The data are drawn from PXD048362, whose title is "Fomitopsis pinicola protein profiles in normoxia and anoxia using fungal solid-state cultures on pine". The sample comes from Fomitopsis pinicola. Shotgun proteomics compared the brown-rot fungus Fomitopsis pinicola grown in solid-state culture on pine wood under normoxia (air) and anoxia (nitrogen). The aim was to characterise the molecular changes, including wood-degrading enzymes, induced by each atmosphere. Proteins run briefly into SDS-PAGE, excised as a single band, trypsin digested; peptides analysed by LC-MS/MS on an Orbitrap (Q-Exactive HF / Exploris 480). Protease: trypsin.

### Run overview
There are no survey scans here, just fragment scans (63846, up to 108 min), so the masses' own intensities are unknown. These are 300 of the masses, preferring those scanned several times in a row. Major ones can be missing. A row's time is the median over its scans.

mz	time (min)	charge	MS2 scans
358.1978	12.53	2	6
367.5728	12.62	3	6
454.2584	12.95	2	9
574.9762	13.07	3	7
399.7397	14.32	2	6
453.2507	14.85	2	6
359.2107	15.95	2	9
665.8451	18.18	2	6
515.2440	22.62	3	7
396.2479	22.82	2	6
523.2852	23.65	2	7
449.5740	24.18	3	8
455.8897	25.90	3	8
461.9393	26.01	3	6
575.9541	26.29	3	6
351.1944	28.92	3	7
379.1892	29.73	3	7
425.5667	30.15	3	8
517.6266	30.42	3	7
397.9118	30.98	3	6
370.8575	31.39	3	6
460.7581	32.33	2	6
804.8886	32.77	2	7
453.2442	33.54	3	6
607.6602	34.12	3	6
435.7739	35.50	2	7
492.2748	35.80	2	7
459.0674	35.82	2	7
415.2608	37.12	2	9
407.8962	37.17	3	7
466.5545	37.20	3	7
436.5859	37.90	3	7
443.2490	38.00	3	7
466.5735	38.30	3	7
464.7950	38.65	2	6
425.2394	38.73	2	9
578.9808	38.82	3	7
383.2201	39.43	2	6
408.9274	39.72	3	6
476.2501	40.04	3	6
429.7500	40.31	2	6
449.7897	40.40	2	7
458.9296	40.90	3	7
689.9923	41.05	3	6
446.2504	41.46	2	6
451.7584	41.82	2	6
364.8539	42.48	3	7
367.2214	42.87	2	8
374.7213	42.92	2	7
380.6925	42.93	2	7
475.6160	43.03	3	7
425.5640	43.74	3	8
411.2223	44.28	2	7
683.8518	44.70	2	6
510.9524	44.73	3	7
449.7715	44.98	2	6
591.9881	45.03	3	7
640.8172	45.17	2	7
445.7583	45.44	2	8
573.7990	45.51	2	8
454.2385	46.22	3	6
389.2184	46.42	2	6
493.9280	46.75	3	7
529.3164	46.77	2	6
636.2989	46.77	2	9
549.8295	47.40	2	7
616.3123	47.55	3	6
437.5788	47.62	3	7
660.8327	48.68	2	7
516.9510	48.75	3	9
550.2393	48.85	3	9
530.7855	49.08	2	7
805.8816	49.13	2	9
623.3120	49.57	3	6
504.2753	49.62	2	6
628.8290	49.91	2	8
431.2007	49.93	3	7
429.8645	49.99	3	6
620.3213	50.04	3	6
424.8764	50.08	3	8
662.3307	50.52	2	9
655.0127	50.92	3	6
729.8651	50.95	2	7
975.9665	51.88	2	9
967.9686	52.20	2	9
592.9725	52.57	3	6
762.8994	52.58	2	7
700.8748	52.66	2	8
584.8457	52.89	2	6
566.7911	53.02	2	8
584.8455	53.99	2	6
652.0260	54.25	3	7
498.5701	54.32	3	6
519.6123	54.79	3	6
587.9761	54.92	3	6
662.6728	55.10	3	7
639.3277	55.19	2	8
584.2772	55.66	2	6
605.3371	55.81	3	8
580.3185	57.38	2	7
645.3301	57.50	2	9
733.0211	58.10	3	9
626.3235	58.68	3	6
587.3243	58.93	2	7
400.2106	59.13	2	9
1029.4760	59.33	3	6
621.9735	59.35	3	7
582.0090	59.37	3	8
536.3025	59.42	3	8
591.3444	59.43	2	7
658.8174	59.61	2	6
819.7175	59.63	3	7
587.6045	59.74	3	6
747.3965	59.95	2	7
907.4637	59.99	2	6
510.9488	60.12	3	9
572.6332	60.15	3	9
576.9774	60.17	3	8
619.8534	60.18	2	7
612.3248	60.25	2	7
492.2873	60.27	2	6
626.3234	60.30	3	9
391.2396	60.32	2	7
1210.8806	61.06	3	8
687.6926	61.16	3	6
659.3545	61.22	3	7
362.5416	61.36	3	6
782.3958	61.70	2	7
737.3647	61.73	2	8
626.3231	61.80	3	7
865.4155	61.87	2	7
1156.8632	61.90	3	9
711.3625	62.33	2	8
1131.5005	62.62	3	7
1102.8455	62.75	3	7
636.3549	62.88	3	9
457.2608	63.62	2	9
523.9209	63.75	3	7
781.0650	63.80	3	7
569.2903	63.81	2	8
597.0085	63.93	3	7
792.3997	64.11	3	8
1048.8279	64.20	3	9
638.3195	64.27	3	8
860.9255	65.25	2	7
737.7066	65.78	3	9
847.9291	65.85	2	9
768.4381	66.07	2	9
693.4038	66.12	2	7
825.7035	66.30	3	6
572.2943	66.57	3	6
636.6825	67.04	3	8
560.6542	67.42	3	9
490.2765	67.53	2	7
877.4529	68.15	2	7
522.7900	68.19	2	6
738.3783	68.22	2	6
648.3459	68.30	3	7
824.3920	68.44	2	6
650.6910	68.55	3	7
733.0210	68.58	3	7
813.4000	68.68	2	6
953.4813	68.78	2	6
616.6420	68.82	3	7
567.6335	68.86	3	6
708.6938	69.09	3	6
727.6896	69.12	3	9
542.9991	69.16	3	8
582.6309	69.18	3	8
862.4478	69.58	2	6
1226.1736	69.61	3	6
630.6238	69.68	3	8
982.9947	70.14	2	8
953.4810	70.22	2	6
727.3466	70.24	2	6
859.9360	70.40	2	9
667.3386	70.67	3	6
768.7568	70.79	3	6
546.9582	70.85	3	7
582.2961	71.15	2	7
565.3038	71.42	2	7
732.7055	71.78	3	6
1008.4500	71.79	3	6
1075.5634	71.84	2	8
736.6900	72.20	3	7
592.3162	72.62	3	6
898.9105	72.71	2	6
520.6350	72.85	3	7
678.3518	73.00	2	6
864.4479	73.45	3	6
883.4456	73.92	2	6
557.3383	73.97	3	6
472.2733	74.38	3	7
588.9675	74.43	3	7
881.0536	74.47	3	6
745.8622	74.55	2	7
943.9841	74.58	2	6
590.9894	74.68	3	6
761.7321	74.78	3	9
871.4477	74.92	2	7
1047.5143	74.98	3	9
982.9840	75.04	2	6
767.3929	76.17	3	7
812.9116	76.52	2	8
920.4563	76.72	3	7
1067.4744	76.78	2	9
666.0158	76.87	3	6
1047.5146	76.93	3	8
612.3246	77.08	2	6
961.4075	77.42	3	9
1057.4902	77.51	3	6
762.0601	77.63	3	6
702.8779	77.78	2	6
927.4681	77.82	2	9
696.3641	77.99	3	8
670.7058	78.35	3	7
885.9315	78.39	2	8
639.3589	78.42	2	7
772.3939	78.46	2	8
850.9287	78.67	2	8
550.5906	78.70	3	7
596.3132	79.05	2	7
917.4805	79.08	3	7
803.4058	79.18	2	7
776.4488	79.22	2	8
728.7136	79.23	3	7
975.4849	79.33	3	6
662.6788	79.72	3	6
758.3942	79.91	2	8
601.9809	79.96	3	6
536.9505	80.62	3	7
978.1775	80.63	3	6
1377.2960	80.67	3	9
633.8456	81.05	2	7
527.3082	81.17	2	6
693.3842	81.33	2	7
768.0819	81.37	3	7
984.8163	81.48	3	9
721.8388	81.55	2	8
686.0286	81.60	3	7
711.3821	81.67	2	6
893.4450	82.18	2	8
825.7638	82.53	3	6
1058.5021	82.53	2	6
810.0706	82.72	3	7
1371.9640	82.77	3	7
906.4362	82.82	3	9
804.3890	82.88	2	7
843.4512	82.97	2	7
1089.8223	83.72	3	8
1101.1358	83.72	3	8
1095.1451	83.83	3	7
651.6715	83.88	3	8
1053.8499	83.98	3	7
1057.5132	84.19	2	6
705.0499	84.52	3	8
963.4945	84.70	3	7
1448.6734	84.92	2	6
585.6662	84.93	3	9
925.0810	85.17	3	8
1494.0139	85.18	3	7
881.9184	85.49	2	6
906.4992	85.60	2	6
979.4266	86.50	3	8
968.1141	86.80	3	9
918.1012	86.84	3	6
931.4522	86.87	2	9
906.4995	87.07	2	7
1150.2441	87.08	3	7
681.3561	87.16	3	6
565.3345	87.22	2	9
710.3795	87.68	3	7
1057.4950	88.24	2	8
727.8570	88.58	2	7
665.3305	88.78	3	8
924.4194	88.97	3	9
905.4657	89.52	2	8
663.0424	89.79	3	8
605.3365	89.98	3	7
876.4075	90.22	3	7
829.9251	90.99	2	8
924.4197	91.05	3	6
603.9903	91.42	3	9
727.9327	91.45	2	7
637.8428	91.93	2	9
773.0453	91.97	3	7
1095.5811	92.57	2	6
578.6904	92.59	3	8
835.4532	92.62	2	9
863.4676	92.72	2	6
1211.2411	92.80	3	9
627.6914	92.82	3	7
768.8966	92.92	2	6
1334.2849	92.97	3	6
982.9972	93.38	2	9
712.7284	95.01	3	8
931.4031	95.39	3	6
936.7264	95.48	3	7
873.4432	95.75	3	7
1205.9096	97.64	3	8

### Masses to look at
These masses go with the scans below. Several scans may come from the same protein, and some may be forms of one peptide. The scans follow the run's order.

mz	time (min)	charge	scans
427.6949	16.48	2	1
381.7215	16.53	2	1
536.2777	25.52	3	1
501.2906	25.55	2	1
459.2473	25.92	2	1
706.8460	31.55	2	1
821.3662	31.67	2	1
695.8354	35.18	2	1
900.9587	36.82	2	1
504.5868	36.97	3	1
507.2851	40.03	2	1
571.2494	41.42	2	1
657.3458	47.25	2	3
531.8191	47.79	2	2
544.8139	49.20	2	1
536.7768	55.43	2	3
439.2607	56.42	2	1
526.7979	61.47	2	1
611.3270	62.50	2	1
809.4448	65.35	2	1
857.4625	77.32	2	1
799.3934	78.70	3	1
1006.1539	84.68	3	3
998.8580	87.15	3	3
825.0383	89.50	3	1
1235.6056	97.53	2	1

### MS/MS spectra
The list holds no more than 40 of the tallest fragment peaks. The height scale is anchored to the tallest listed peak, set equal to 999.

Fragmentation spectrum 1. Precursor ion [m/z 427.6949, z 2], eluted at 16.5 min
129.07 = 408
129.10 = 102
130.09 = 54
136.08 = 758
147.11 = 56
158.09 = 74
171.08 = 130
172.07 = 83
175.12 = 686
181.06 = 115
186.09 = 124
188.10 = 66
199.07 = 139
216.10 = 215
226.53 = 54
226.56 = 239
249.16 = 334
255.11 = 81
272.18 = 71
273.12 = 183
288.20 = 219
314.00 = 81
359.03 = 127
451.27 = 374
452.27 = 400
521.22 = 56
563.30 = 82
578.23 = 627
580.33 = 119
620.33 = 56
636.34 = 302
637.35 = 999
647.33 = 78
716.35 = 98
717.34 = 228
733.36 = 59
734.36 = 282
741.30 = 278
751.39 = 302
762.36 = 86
Fragment ions: Imm-Y = 136.08 | y1-17 = 158.09 | y1 = 175.12 | a2 = 249.16 | y2-17 = 273.12 | y4 = 521.22 | y5 = 578.23 | y6 = 741.30
Peptide call: LYGAC(cam)DR
Probability: 85%
Protein: glucan endo-1,3-beta-D-glucosidase (FOMPIDRAFT_52297, S8FWJ4, Fomitopsis schrenkii)

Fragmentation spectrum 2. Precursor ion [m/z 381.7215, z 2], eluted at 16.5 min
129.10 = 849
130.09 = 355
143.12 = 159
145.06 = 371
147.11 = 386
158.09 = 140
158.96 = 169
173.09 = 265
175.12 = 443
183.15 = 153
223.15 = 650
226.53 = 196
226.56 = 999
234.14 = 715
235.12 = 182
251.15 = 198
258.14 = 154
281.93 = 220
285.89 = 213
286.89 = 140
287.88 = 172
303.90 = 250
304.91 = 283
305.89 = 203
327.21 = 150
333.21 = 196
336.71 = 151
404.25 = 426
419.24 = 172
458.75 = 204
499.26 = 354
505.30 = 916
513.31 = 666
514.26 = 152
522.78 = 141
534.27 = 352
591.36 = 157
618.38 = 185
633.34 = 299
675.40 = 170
Fragment ions: y1-18 = 129.10 | y1-17 = 130.09 | b2 = 145.06 | y1 = 147.11 | y2 = 234.14 | b3 = 258.14 | y3 = 333.21 | y4 = 404.25 | y5 = 505.30 | y6 = 618.38 | y7 = 675.40
Peptide call: SGLTAVSK
Probability: 99%
Protein: Cullin-1 (FOMPIDRAFT_1024606, S8E0W2, Fomitopsis schrenkii)

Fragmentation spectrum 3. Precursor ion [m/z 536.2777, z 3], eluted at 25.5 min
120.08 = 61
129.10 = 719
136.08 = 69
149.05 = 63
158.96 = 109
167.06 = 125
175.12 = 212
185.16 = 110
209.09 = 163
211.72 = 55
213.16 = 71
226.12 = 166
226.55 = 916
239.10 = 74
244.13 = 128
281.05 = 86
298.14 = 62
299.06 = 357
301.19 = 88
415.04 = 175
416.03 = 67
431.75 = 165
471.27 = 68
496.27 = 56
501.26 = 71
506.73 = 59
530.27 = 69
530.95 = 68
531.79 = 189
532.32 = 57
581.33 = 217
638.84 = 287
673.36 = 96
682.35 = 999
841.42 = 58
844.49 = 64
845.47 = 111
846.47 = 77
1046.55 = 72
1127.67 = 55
Fragment ions: Imm-F = 120.08 | y1 = 175.12 | b2-18 = 226.12 | b2 = 244.13 | y7^2+ = 431.75 | y8^2+ = 496.27 | parent-18^3+ = 530.27 | y9^2+ = 531.79 | y4 = 532.32 | y10^2+ = 581.33 | y11^2+ = 638.84 | y12-18^2+ = 673.36 | y12^2+ = 682.35 | y7-18 = 844.49 | y7-17 = 845.47
Peptide call: DKSDVAESSRPLFR
Probability: 99%
Protein: L-aminoadipate-semialdehyde dehydrogenase (FOMPIDRAFT_1166520, S8FG71, Fomitopsis schrenkii)

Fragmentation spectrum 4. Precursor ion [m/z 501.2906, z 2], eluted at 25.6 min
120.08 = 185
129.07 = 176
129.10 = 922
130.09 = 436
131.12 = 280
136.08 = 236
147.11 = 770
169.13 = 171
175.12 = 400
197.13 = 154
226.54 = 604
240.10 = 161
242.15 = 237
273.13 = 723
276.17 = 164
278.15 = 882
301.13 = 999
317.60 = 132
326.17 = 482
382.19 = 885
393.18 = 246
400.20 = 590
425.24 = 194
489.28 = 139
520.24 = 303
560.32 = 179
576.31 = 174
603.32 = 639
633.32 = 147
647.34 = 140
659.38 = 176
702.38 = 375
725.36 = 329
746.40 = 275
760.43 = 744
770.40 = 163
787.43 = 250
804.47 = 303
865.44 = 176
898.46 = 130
Fragment ions: y1 = 175.12 | b2 = 242.15 | b4-17 = 425.24 | y4 = 489.28 | y5 = 560.32 | y7 = 760.43
Peptide call: LQSLATNVR
Probability: 90%
Protein: L-aminoadipate-semialdehyde dehydrogenase (FOMPIDRAFT_1166520, S8FG71, Fomitopsis schrenkii)
Likely co-fragmented peptide: HYVPIDMK [z=2] - y1 = 147.11 | y2 = 278.15 | b2 = 301.13 | y3 = 393.18 | b3 = 400.20 | y5 = 603.32 | y6 = 702.38 | b6 = 725.36

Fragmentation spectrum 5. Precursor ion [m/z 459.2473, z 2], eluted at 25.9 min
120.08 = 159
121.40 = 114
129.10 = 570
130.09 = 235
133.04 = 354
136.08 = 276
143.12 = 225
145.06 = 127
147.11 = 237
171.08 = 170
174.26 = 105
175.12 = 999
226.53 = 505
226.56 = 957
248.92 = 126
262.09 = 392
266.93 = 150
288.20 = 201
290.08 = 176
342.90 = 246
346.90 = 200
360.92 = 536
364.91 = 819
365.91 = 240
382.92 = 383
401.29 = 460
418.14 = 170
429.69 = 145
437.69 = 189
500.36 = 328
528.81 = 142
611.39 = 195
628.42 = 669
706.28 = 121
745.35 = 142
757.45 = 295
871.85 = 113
Fragment ions: a1 = 133.04 | y1 = 175.12 | a2 = 262.09 | y2 = 288.20 | b2 = 290.08 | y3 = 401.29 | b3 = 418.14 | y4 = 500.36 | y5-17 = 611.39 | y5 = 628.42 | y6 = 757.45
Peptide call: C(cam)EQVLIR
Probability: 99%
Protein: Cullin-1 (FOMPIDRAFT_1024606, S8E0W2, Fomitopsis schrenkii)

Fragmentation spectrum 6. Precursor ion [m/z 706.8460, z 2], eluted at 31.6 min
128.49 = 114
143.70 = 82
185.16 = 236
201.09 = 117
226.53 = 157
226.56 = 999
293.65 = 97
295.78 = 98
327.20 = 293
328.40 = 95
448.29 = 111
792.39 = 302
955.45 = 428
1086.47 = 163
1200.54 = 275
Fragment ions: a2 = 185.16 | b3 = 327.20 | y7 = 792.39 | y8 = 955.45 | y9 = 1086.47 | y10 = 1200.54
Peptide call: IVNMYGTTETQR
Probability: 90%
Protein: L-aminoadipate-semialdehyde dehydrogenase (FOMPIDRAFT_1166520, S8FG71, Fomitopsis schrenkii)

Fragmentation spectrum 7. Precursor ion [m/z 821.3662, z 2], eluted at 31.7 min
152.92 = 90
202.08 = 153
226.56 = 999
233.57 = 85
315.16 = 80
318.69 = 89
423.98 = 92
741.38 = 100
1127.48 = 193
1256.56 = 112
Fragment ions: b3 = 202.08 | b4 = 315.16 | y11 = 1127.48
Peptide call: SGGLAEGYSDADATAEK
Probability: 60%
Protein: L-aminoadipate-semialdehyde dehydrogenase (FOMPIDRAFT_1166520, S8FG71, Fomitopsis schrenkii), if the peptide is right

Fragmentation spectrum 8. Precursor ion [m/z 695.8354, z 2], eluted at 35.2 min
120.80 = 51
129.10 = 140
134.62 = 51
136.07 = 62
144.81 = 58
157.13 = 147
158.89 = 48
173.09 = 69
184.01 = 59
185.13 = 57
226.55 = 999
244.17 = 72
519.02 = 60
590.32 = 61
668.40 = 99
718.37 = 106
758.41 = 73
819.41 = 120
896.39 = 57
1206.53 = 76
Fragment ions: a2 = 157.13 | b2 = 185.13 | y7 = 718.37 | y8 = 819.41 | y11 = 1206.53
Peptide call: ALEEETGAVC(cam)VGR
Probability: 90%
Protein: UBX domain-containing protein (FOMPIDRAFT_110679, S8FFG2, Fomitopsis schrenkii)

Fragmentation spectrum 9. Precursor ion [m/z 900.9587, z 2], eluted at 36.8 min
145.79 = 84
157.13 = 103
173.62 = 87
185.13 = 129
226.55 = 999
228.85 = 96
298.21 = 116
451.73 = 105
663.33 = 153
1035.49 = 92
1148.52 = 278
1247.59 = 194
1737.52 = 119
Fragment ions: a2 = 157.13 | b2 = 185.13 | b3 = 298.21 | y7 = 663.33 | y12 = 1148.52 | y13 = 1247.59
Peptide call: ALLANAVNGDAQSGPSTSK
Probability: 90%
Protein: Actin-like ATPase domain-containing protein (FOMPIDRAFT_1036486, S8FRN3, Fomitopsis schrenkii)

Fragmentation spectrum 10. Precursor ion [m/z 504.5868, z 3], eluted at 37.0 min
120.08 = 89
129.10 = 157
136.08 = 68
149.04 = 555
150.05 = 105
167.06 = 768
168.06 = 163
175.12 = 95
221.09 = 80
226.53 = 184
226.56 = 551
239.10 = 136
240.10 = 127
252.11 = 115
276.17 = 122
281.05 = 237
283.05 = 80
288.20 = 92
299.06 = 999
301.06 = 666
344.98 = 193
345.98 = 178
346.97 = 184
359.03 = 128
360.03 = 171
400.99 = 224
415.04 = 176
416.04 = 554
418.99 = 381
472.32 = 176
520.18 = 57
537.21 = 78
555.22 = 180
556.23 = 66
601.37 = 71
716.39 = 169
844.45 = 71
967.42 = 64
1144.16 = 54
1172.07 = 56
Fragment ions: y1 = 175.12 | b2 = 252.11 | y2 = 288.20 | y4 = 472.32 | b5-18 = 537.21 | b5 = 555.22 | b10^2+ = 556.23 | y5 = 601.37 | y6 = 716.39 | y7 = 844.45
Peptide call: NHSDTLQDEALLR
Probability: 90%
Protein: Cullin-1 (FOMPIDRAFT_1024606, S8E0W2, Fomitopsis schrenkii)

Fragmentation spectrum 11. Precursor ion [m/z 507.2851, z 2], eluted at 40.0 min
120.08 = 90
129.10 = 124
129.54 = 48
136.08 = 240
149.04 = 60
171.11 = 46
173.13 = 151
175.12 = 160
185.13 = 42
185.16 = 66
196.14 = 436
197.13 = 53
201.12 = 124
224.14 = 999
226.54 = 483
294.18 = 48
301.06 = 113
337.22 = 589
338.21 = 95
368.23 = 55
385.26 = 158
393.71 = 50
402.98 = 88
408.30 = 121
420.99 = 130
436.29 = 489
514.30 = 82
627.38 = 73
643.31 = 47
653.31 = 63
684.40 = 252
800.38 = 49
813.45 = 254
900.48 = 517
Fragment ions: a2 = 173.13 | y1 = 175.12 | b2 = 201.12 | y3-17 = 368.23 | y3 = 385.26 | y4 = 514.30 | y5 = 627.38 | y6 = 684.40 | y7 = 813.45 | y8 = 900.48
Peptide call: ISEGLEPLR
Probability: 99%
Protein: Cullin-1 (FOMPIDRAFT_1024606, S8E0W2, Fomitopsis schrenkii)

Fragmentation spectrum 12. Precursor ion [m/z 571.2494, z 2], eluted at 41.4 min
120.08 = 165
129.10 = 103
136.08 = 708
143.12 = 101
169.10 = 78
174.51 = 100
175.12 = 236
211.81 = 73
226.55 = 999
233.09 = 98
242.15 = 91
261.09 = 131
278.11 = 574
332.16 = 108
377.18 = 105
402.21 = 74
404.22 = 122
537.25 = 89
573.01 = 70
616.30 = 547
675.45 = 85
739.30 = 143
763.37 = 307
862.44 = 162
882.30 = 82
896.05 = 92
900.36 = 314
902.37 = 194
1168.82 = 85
Fragment ions: none made
Peptide call: unidentified
Several fragments fit a peptide of similar m/z: YNVFPDQTR [z=2] - y1 = 175.12 | b2 = 278.11 | b3 = 377.18 | y3 = 404.22 | y5 = 616.30 | y6 = 763.37 | y7 = 862.44

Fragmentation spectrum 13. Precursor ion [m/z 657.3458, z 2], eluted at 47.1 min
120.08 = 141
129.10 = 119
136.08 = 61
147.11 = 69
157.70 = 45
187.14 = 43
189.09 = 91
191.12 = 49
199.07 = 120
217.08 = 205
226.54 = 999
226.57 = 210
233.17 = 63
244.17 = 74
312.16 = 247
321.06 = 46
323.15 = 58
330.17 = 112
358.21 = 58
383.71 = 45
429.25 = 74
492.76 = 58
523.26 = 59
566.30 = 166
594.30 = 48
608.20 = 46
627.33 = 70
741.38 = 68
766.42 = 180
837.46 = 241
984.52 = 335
Fragment ions: Imm-F = 120.08 | y1-18 = 129.10 | y1 = 147.11 | a2 = 189.09 | b2-18 = 199.07 | b2 = 217.08 | y2 = 244.17 | b3-18 = 312.16 | int(HAN) = 323.15 | b3 = 330.17 | y3 = 358.21 | y7^2+ = 383.71 | y4 = 429.25 | y9^2+ = 492.76 | y5 = 566.30 | y7 = 766.42 | y8 = 837.46 | y9 = 984.52
Peptide call: DTLFASLHANPK
Probability: 99%
Protein: glucan endo-1,3-beta-D-glucosidase (FOMPIDRAFT_52297, S8FWJ4, Fomitopsis schrenkii)

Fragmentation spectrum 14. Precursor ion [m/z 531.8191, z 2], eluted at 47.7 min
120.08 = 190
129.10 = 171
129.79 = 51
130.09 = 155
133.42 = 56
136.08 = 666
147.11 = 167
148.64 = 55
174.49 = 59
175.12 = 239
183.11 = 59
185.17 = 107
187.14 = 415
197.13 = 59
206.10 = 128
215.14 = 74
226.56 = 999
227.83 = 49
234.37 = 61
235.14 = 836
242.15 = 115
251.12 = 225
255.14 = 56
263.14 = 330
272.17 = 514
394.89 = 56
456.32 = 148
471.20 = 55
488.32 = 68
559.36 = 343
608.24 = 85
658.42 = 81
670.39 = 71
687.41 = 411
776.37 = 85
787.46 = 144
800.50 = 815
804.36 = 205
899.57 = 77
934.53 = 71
Fragment ions: Imm-Y = 136.08 | y1 = 175.12 | int(TI-28) = 187.14 | int(TI-18) = 197.13 | int(TI) = 215.14 | a2 = 235.14 | int(IQ) = 242.15 | b2 = 263.14 | y5 = 559.36 | y6-17 = 670.39 | y6 = 687.41 | y7 = 800.50 | y8 = 899.57
Peptide call: YVIQATIVR
Probability: 99%
Protein: Cullin-1 (FOMPIDRAFT_1024606, S8E0W2, Fomitopsis schrenkii)

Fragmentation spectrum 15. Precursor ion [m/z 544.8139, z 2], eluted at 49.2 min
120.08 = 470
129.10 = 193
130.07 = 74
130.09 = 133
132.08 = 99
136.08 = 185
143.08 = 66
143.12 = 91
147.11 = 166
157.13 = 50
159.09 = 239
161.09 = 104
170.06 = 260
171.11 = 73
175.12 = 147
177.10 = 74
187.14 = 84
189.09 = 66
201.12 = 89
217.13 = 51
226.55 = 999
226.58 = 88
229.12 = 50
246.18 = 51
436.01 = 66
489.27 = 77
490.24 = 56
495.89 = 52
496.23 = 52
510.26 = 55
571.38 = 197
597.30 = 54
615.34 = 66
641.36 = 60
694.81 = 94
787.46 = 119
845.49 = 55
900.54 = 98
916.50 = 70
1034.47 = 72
Fragment ions: y1-18 = 129.10 | y1-17 = 130.09 | y1 = 147.11 | a2 = 161.09 | b2 = 189.09 | y5 = 571.38 | y7 = 787.46 | y8 = 900.54
Peptide call: STLTDPTLLK
Probability: 90%
Protein: UBX domain-containing protein (FOMPIDRAFT_110679, S8FFG2, Fomitopsis schrenkii)

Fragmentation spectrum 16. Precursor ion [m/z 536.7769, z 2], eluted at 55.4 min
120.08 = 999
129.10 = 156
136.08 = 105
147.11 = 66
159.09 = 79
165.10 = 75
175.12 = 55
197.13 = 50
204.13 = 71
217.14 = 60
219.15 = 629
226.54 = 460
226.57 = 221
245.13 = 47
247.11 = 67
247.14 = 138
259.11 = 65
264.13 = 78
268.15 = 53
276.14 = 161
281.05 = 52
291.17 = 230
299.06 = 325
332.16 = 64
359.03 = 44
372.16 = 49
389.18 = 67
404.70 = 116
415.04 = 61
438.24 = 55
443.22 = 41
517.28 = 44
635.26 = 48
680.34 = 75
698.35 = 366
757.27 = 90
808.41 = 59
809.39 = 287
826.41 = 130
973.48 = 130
Fragment ions: Imm-F = 120.08 | y1-18 = 129.10 | Imm-Y = 136.08 | y1 = 147.11 | y2 = 204.13 | a2 = 219.15 | int(PF) = 245.13 | b2 = 247.14 | y5^2+ = 268.15 | int(FQ) = 276.14 | y3 = 291.17 | int(PFS) = 332.16 | int(QYP) = 389.18 | y7-18^2+ = 404.70 | y4 = 438.24 | y6-18 = 680.34 | y6 = 698.35 | y7-17 = 809.39 | y7 = 826.41 | y8 = 973.48
Peptide call: VFQYPFSGK
Probability: 99%
Protein: pectinesterase (FOMPIDRAFT_129155, S8E3J3, Fomitopsis schrenkii)

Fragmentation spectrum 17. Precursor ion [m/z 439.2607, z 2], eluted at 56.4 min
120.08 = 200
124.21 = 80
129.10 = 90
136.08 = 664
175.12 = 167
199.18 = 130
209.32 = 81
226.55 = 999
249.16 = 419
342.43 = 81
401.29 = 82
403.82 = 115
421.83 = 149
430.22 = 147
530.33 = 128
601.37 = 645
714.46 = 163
Fragment ions: Imm-Y = 136.08 | y1 = 175.12 | a2 = 249.16 | y3 = 401.29 | y4 = 530.33 | y5 = 601.37 | y6 = 714.46
Peptide call: YLAELLR
Probability: 99%
Protein: Actin-like ATPase domain-containing protein (FOMPIDRAFT_1036486, S8FRN3, Fomitopsis schrenkii)

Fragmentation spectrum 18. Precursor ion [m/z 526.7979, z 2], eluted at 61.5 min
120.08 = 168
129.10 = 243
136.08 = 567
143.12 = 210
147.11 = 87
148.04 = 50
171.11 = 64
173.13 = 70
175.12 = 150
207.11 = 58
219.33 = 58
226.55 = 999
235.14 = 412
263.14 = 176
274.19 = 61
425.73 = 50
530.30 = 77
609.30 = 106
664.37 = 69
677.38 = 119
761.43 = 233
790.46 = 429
Fragment ions: Imm-F = 120.08 | Imm-Y = 136.08 | y1 = 175.12 | a2 = 235.14 | b2 = 263.14 | y4 = 530.30 | y5 = 677.38 | y6 = 790.46
Peptide call: YVLFNQLR
Probability: 98%
Protein: Actin-like ATPase domain-containing protein (FOMPIDRAFT_1036486, S8FRN3, Fomitopsis schrenkii)

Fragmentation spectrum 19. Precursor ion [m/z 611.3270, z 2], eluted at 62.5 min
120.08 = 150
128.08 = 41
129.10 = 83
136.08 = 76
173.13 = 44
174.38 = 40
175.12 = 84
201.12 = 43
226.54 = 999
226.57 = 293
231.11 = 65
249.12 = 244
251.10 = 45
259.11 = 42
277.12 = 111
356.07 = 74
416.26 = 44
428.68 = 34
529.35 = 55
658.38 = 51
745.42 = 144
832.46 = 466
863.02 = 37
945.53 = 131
Fragment ions: Imm-F = 120.08 | int(IS-28) = 173.13 | y1 = 175.12 | int(IS) = 201.12 | a2 = 249.12 | b2-18 = 259.11 | b2 = 277.12 | y3 = 416.26 | y4 = 529.35 | y6 = 745.42 | y7 = 832.46 | y8 = 945.53
Peptide call: EFISSELQIR
Probability: 99%
Protein: L-aminoadipate-semialdehyde dehydrogenase (FOMPIDRAFT_1166520, S8FG71, Fomitopsis schrenkii)

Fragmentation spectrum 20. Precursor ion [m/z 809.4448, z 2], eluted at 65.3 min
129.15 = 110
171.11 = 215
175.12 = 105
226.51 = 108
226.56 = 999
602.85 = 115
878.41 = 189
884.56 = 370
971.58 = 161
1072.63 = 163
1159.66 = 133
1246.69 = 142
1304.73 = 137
Fragment ions: b2 = 171.11 | y1 = 175.12 | y8 = 884.56 | y9 = 971.58 | y10 = 1072.63 | y11 = 1159.66 | y12 = 1246.69
Peptide call: LGGSGSSTSPVLTVLSR
Probability: 90%
Protein: UBX domain-containing protein (FOMPIDRAFT_110679, S8FFG2, Fomitopsis schrenkii)

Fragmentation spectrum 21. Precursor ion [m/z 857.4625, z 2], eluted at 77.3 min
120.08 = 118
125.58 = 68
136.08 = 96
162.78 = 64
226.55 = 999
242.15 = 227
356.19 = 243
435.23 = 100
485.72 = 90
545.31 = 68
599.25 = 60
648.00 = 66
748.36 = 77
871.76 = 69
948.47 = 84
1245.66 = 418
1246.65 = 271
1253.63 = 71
Fragment ions: Imm-Y = 136.08 | b2 = 242.15 | b3 = 356.19 | y3 = 435.23 | y6 = 748.36 | y8 = 948.47 | y11 = 1245.66
Peptide call: LQNLPSISLPTDYPR
Probability: 90%
Protein: L-aminoadipate-semialdehyde dehydrogenase (FOMPIDRAFT_1166520, S8FG71, Fomitopsis schrenkii)

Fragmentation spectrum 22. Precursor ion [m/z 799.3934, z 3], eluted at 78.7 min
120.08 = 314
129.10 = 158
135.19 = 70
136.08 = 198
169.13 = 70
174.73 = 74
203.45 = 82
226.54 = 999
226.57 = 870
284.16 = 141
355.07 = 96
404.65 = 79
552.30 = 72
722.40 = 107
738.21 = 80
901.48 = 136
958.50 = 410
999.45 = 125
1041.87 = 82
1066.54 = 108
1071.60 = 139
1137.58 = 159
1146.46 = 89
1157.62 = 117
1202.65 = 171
Fragment ions: Imm-F = 120.08 | y1-18 = 129.10 | Imm-Y = 136.08 | y4 = 552.30 | b8 = 999.45 | y9 = 1066.54 | y10 = 1137.58
Peptide call: YYKQESEAFLAENTVAEYLK
Probability: 90%
Protein: Cullin-1 (FOMPIDRAFT_1024606, S8E0W2, Fomitopsis schrenkii)

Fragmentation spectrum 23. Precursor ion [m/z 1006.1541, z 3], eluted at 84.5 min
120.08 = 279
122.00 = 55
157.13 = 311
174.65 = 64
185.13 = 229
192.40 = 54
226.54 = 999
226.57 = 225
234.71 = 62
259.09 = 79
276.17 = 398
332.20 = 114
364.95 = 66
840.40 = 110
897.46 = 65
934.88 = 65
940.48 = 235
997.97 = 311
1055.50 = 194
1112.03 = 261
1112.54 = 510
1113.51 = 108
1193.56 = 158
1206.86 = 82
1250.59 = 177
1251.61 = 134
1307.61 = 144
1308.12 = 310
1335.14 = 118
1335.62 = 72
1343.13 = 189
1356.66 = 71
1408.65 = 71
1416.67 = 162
Fragment ions: Imm-F = 120.08 | a2 = 157.13 | b2 = 185.13 | y2 = 276.17 | b3 = 332.20 | y14^2+ = 840.40 | y16^2+ = 940.48 | y17^2+ = 997.97 | y18^2+ = 1055.50 | y19^2+ = 1112.03 | y20^2+ = 1193.56 | y21^2+ = 1250.59 | y22^2+ = 1307.61 | y22^2+ iso1 = 1308.12 | y23^2+ = 1343.13 | y12-18 = 1408.65 | y24^2+ = 1416.67
Peptide call: AIFANNYLDDSIRPAGYIEWQSTDTR
Probability: 90%
Protein: pectinesterase (FOMPIDRAFT_129155, S8E3J3, Fomitopsis schrenkii)

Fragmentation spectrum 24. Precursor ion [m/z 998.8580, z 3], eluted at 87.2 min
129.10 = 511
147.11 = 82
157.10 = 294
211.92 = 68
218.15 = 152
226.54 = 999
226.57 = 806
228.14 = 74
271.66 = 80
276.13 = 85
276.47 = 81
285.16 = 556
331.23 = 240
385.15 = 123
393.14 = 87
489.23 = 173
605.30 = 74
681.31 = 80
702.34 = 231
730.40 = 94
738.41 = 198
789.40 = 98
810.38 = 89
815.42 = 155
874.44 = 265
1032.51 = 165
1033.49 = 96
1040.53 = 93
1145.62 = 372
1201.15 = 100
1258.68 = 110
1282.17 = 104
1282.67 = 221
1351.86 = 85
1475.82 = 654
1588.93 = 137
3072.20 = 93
Fragment ions: a2 = 129.10 | y1 = 147.11 | b2 = 157.10 | y2 = 218.15 | int(VQ) = 228.14 | int(QF) = 276.13 | b3 = 285.16 | y3 = 331.23 | int(YDN) = 393.14 | int(PLYD) = 489.23 | int(PLYDNV) = 702.34 | y13^2+ = 738.41 | y20^2+ = 1145.62 | y21-18^2+ = 1201.15 | y23^2+ = 1282.17 | y23^2+ iso1 = 1282.67 | y13 = 1475.82 | y14 = 1588.93
Peptide call: GVQFGSEPLYDNVLPHQELAEQVILAK
Probability: 90%
Protein: glucan endo-1,3-beta-D-glucosidase (FOMPIDRAFT_52297, S8FWJ4, Fomitopsis schrenkii)

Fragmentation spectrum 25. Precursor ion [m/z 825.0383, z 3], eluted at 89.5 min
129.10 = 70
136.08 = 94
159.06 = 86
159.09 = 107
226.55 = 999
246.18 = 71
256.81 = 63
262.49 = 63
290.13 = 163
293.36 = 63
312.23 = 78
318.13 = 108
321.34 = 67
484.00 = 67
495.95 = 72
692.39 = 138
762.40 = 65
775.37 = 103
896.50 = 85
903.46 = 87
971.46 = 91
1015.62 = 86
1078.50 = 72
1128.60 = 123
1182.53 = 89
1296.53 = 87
Fragment ions: Imm-Y = 136.08 | Imm-W = 159.09 | a2 = 290.13 | b2 = 318.13 | y6 = 775.37 | y7 = 903.46 | y17^2+ = 1078.50
Peptide call: MWDNFQELLDYDKDEDLQR
Probability: 60%
Protein: Cullin-1 (FOMPIDRAFT_1024606, S8E0W2, Fomitopsis schrenkii), if the peptide is right

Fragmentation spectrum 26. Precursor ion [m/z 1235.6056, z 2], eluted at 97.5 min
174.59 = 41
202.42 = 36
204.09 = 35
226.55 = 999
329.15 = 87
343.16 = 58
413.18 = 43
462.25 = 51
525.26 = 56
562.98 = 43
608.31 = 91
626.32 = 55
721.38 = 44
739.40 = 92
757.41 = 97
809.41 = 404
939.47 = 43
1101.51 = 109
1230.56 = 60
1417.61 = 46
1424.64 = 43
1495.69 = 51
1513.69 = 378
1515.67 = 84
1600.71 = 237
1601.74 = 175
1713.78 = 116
Fragment ions: int(DGGV) = 329.15 | b4 = 343.16 | int(PWE) = 413.18 | y4 = 462.25 | b6-18 = 525.26 | b7-18 = 626.32 | b8-18 = 739.40 | b8 = 757.41 | y7 = 809.41 | y9 = 1101.51 | y10 = 1230.56 | y12-18 = 1495.69 | y12 = 1513.69 | y13 = 1600.71
Peptide call: LDGGVTTLLSPWEYEPYSSVEK
Probability: 90%
Protein: pectinesterase (FOMPIDRAFT_129155, S8E3J3, Fomitopsis schrenkii)

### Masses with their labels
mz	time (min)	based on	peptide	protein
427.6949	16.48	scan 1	LYGAC(cam)DR	glucan endo-1,3-beta-D-glucosidase (S8FWJ4)
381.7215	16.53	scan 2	SGLTAVSK	Cullin-1 (S8E0W2)
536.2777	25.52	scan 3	DKSDVAESSRPLFR	L-aminoadipate-semialdehyde dehydrogenase (S8FG71)
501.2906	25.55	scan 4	LQSLATNVR	L-aminoadipate-semialdehyde dehydrogenase (S8FG71)
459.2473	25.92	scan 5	C(cam)EQVLIR	Cullin-1 (S8E0W2)
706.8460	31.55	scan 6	IVNMYGTTETQR	L-aminoadipate-semialdehyde dehydrogenase (S8FG71)
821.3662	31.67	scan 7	SGGLAEGYSDADATAEK (uncertain)	L-aminoadipate-semialdehyde dehydrogenase (S8FG71), if the peptide is right
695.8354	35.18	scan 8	ALEEETGAVC(cam)VGR	UBX domain-containing protein (S8FFG2)
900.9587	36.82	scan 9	ALLANAVNGDAQSGPSTSK	Actin-like ATPase domain-containing protein (S8FRN3)
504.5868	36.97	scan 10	NHSDTLQDEALLR	Cullin-1 (S8E0W2)
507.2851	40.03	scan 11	ISEGLEPLR	Cullin-1 (S8E0W2)
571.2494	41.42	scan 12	unknown	-
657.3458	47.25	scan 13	DTLFASLHANPK	glucan endo-1,3-beta-D-glucosidase (S8FWJ4)
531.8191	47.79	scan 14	YVIQATIVR	Cullin-1 (S8E0W2)
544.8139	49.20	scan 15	STLTDPTLLK	UBX domain-containing protein (S8FFG2)
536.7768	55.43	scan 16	VFQYPFSGK	pectinesterase (S8E3J3)
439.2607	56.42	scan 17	YLAELLR	Actin-like ATPase domain-containing protein (S8FRN3)
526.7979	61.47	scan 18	YVLFNQLR	Actin-like ATPase domain-containing protein (S8FRN3)
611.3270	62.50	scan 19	EFISSELQIR	L-aminoadipate-semialdehyde dehydrogenase (S8FG71)
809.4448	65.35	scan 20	LGGSGSSTSPVLTVLSR	UBX domain-containing protein (S8FFG2)
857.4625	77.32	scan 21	LQNLPSISLPTDYPR	L-aminoadipate-semialdehyde dehydrogenase (S8FG71)
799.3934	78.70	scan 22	YYKQESEAFLAENTVAEYLK	Cullin-1 (S8E0W2)
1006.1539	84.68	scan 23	AIFANNYLDDSIRPAGYIEWQSTDTR	pectinesterase (S8E3J3)
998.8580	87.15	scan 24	GVQFGSEPLYDNVLPHQELAEQVILAK	glucan endo-1,3-beta-D-glucosidase (S8FWJ4)
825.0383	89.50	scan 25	MWDNFQELLDYDKDEDLQR (uncertain)	Cullin-1 (S8E0W2), if the peptide is right
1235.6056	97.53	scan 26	LDGGVTTLLSPWEYEPYSSVEK	pectinesterase (S8E3J3)

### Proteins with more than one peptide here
- Scans 1, 13 and 24: 3 peptides of glucan endo-1,3-beta-D-glucosidase (FOMPIDRAFT_52297, S8FWJ4, Fomitopsis schrenkii). These scans cover residues 56-62, 99-110 and 117-143 of its 302 residues.
- Scans 2, 5, 10, 11, 14 and 22: 6 peptides of Cullin-1 (FOMPIDRAFT_1024606, S8E0W2, Fomitopsis schrenkii). These scans cover residues 95-107, 234-253, 282-288, 320-328, 338-345 and 691-699 of its 758 residues. Scan 25 may belong here too.
- Scans 3, 4, 6, 19 and 21: 5 peptides of L-aminoadipate-semialdehyde dehydrogenase (FOMPIDRAFT_1166520, S8FG71, Fomitopsis schrenkii). These scans cover residues 13-27, 152-165, 401-410 and 588-608 of its 1417 residues. Scan 7 may belong here too.
- Scans 8, 15 and 20: 3 peptides of UBX domain-containing protein (FOMPIDRAFT_110679, S8FFG2, Fomitopsis schrenkii). These scans cover residues 129-141, 223-232 and 276-292 of its 566 residues.
- Scans 9, 17 and 18: 3 peptides of Actin-like ATPase domain-containing protein (FOMPIDRAFT_1036486, S8FRN3, Fomitopsis schrenkii). These scans cover residues 44-62, 116-123 and 222-228 of its 507 residues.
- Scans 16, 23 and 26: 3 peptides of pectinesterase (FOMPIDRAFT_129155, S8E3J3, Fomitopsis schrenkii). These scans cover residues 312-337 and 360-390 of its 404 residues.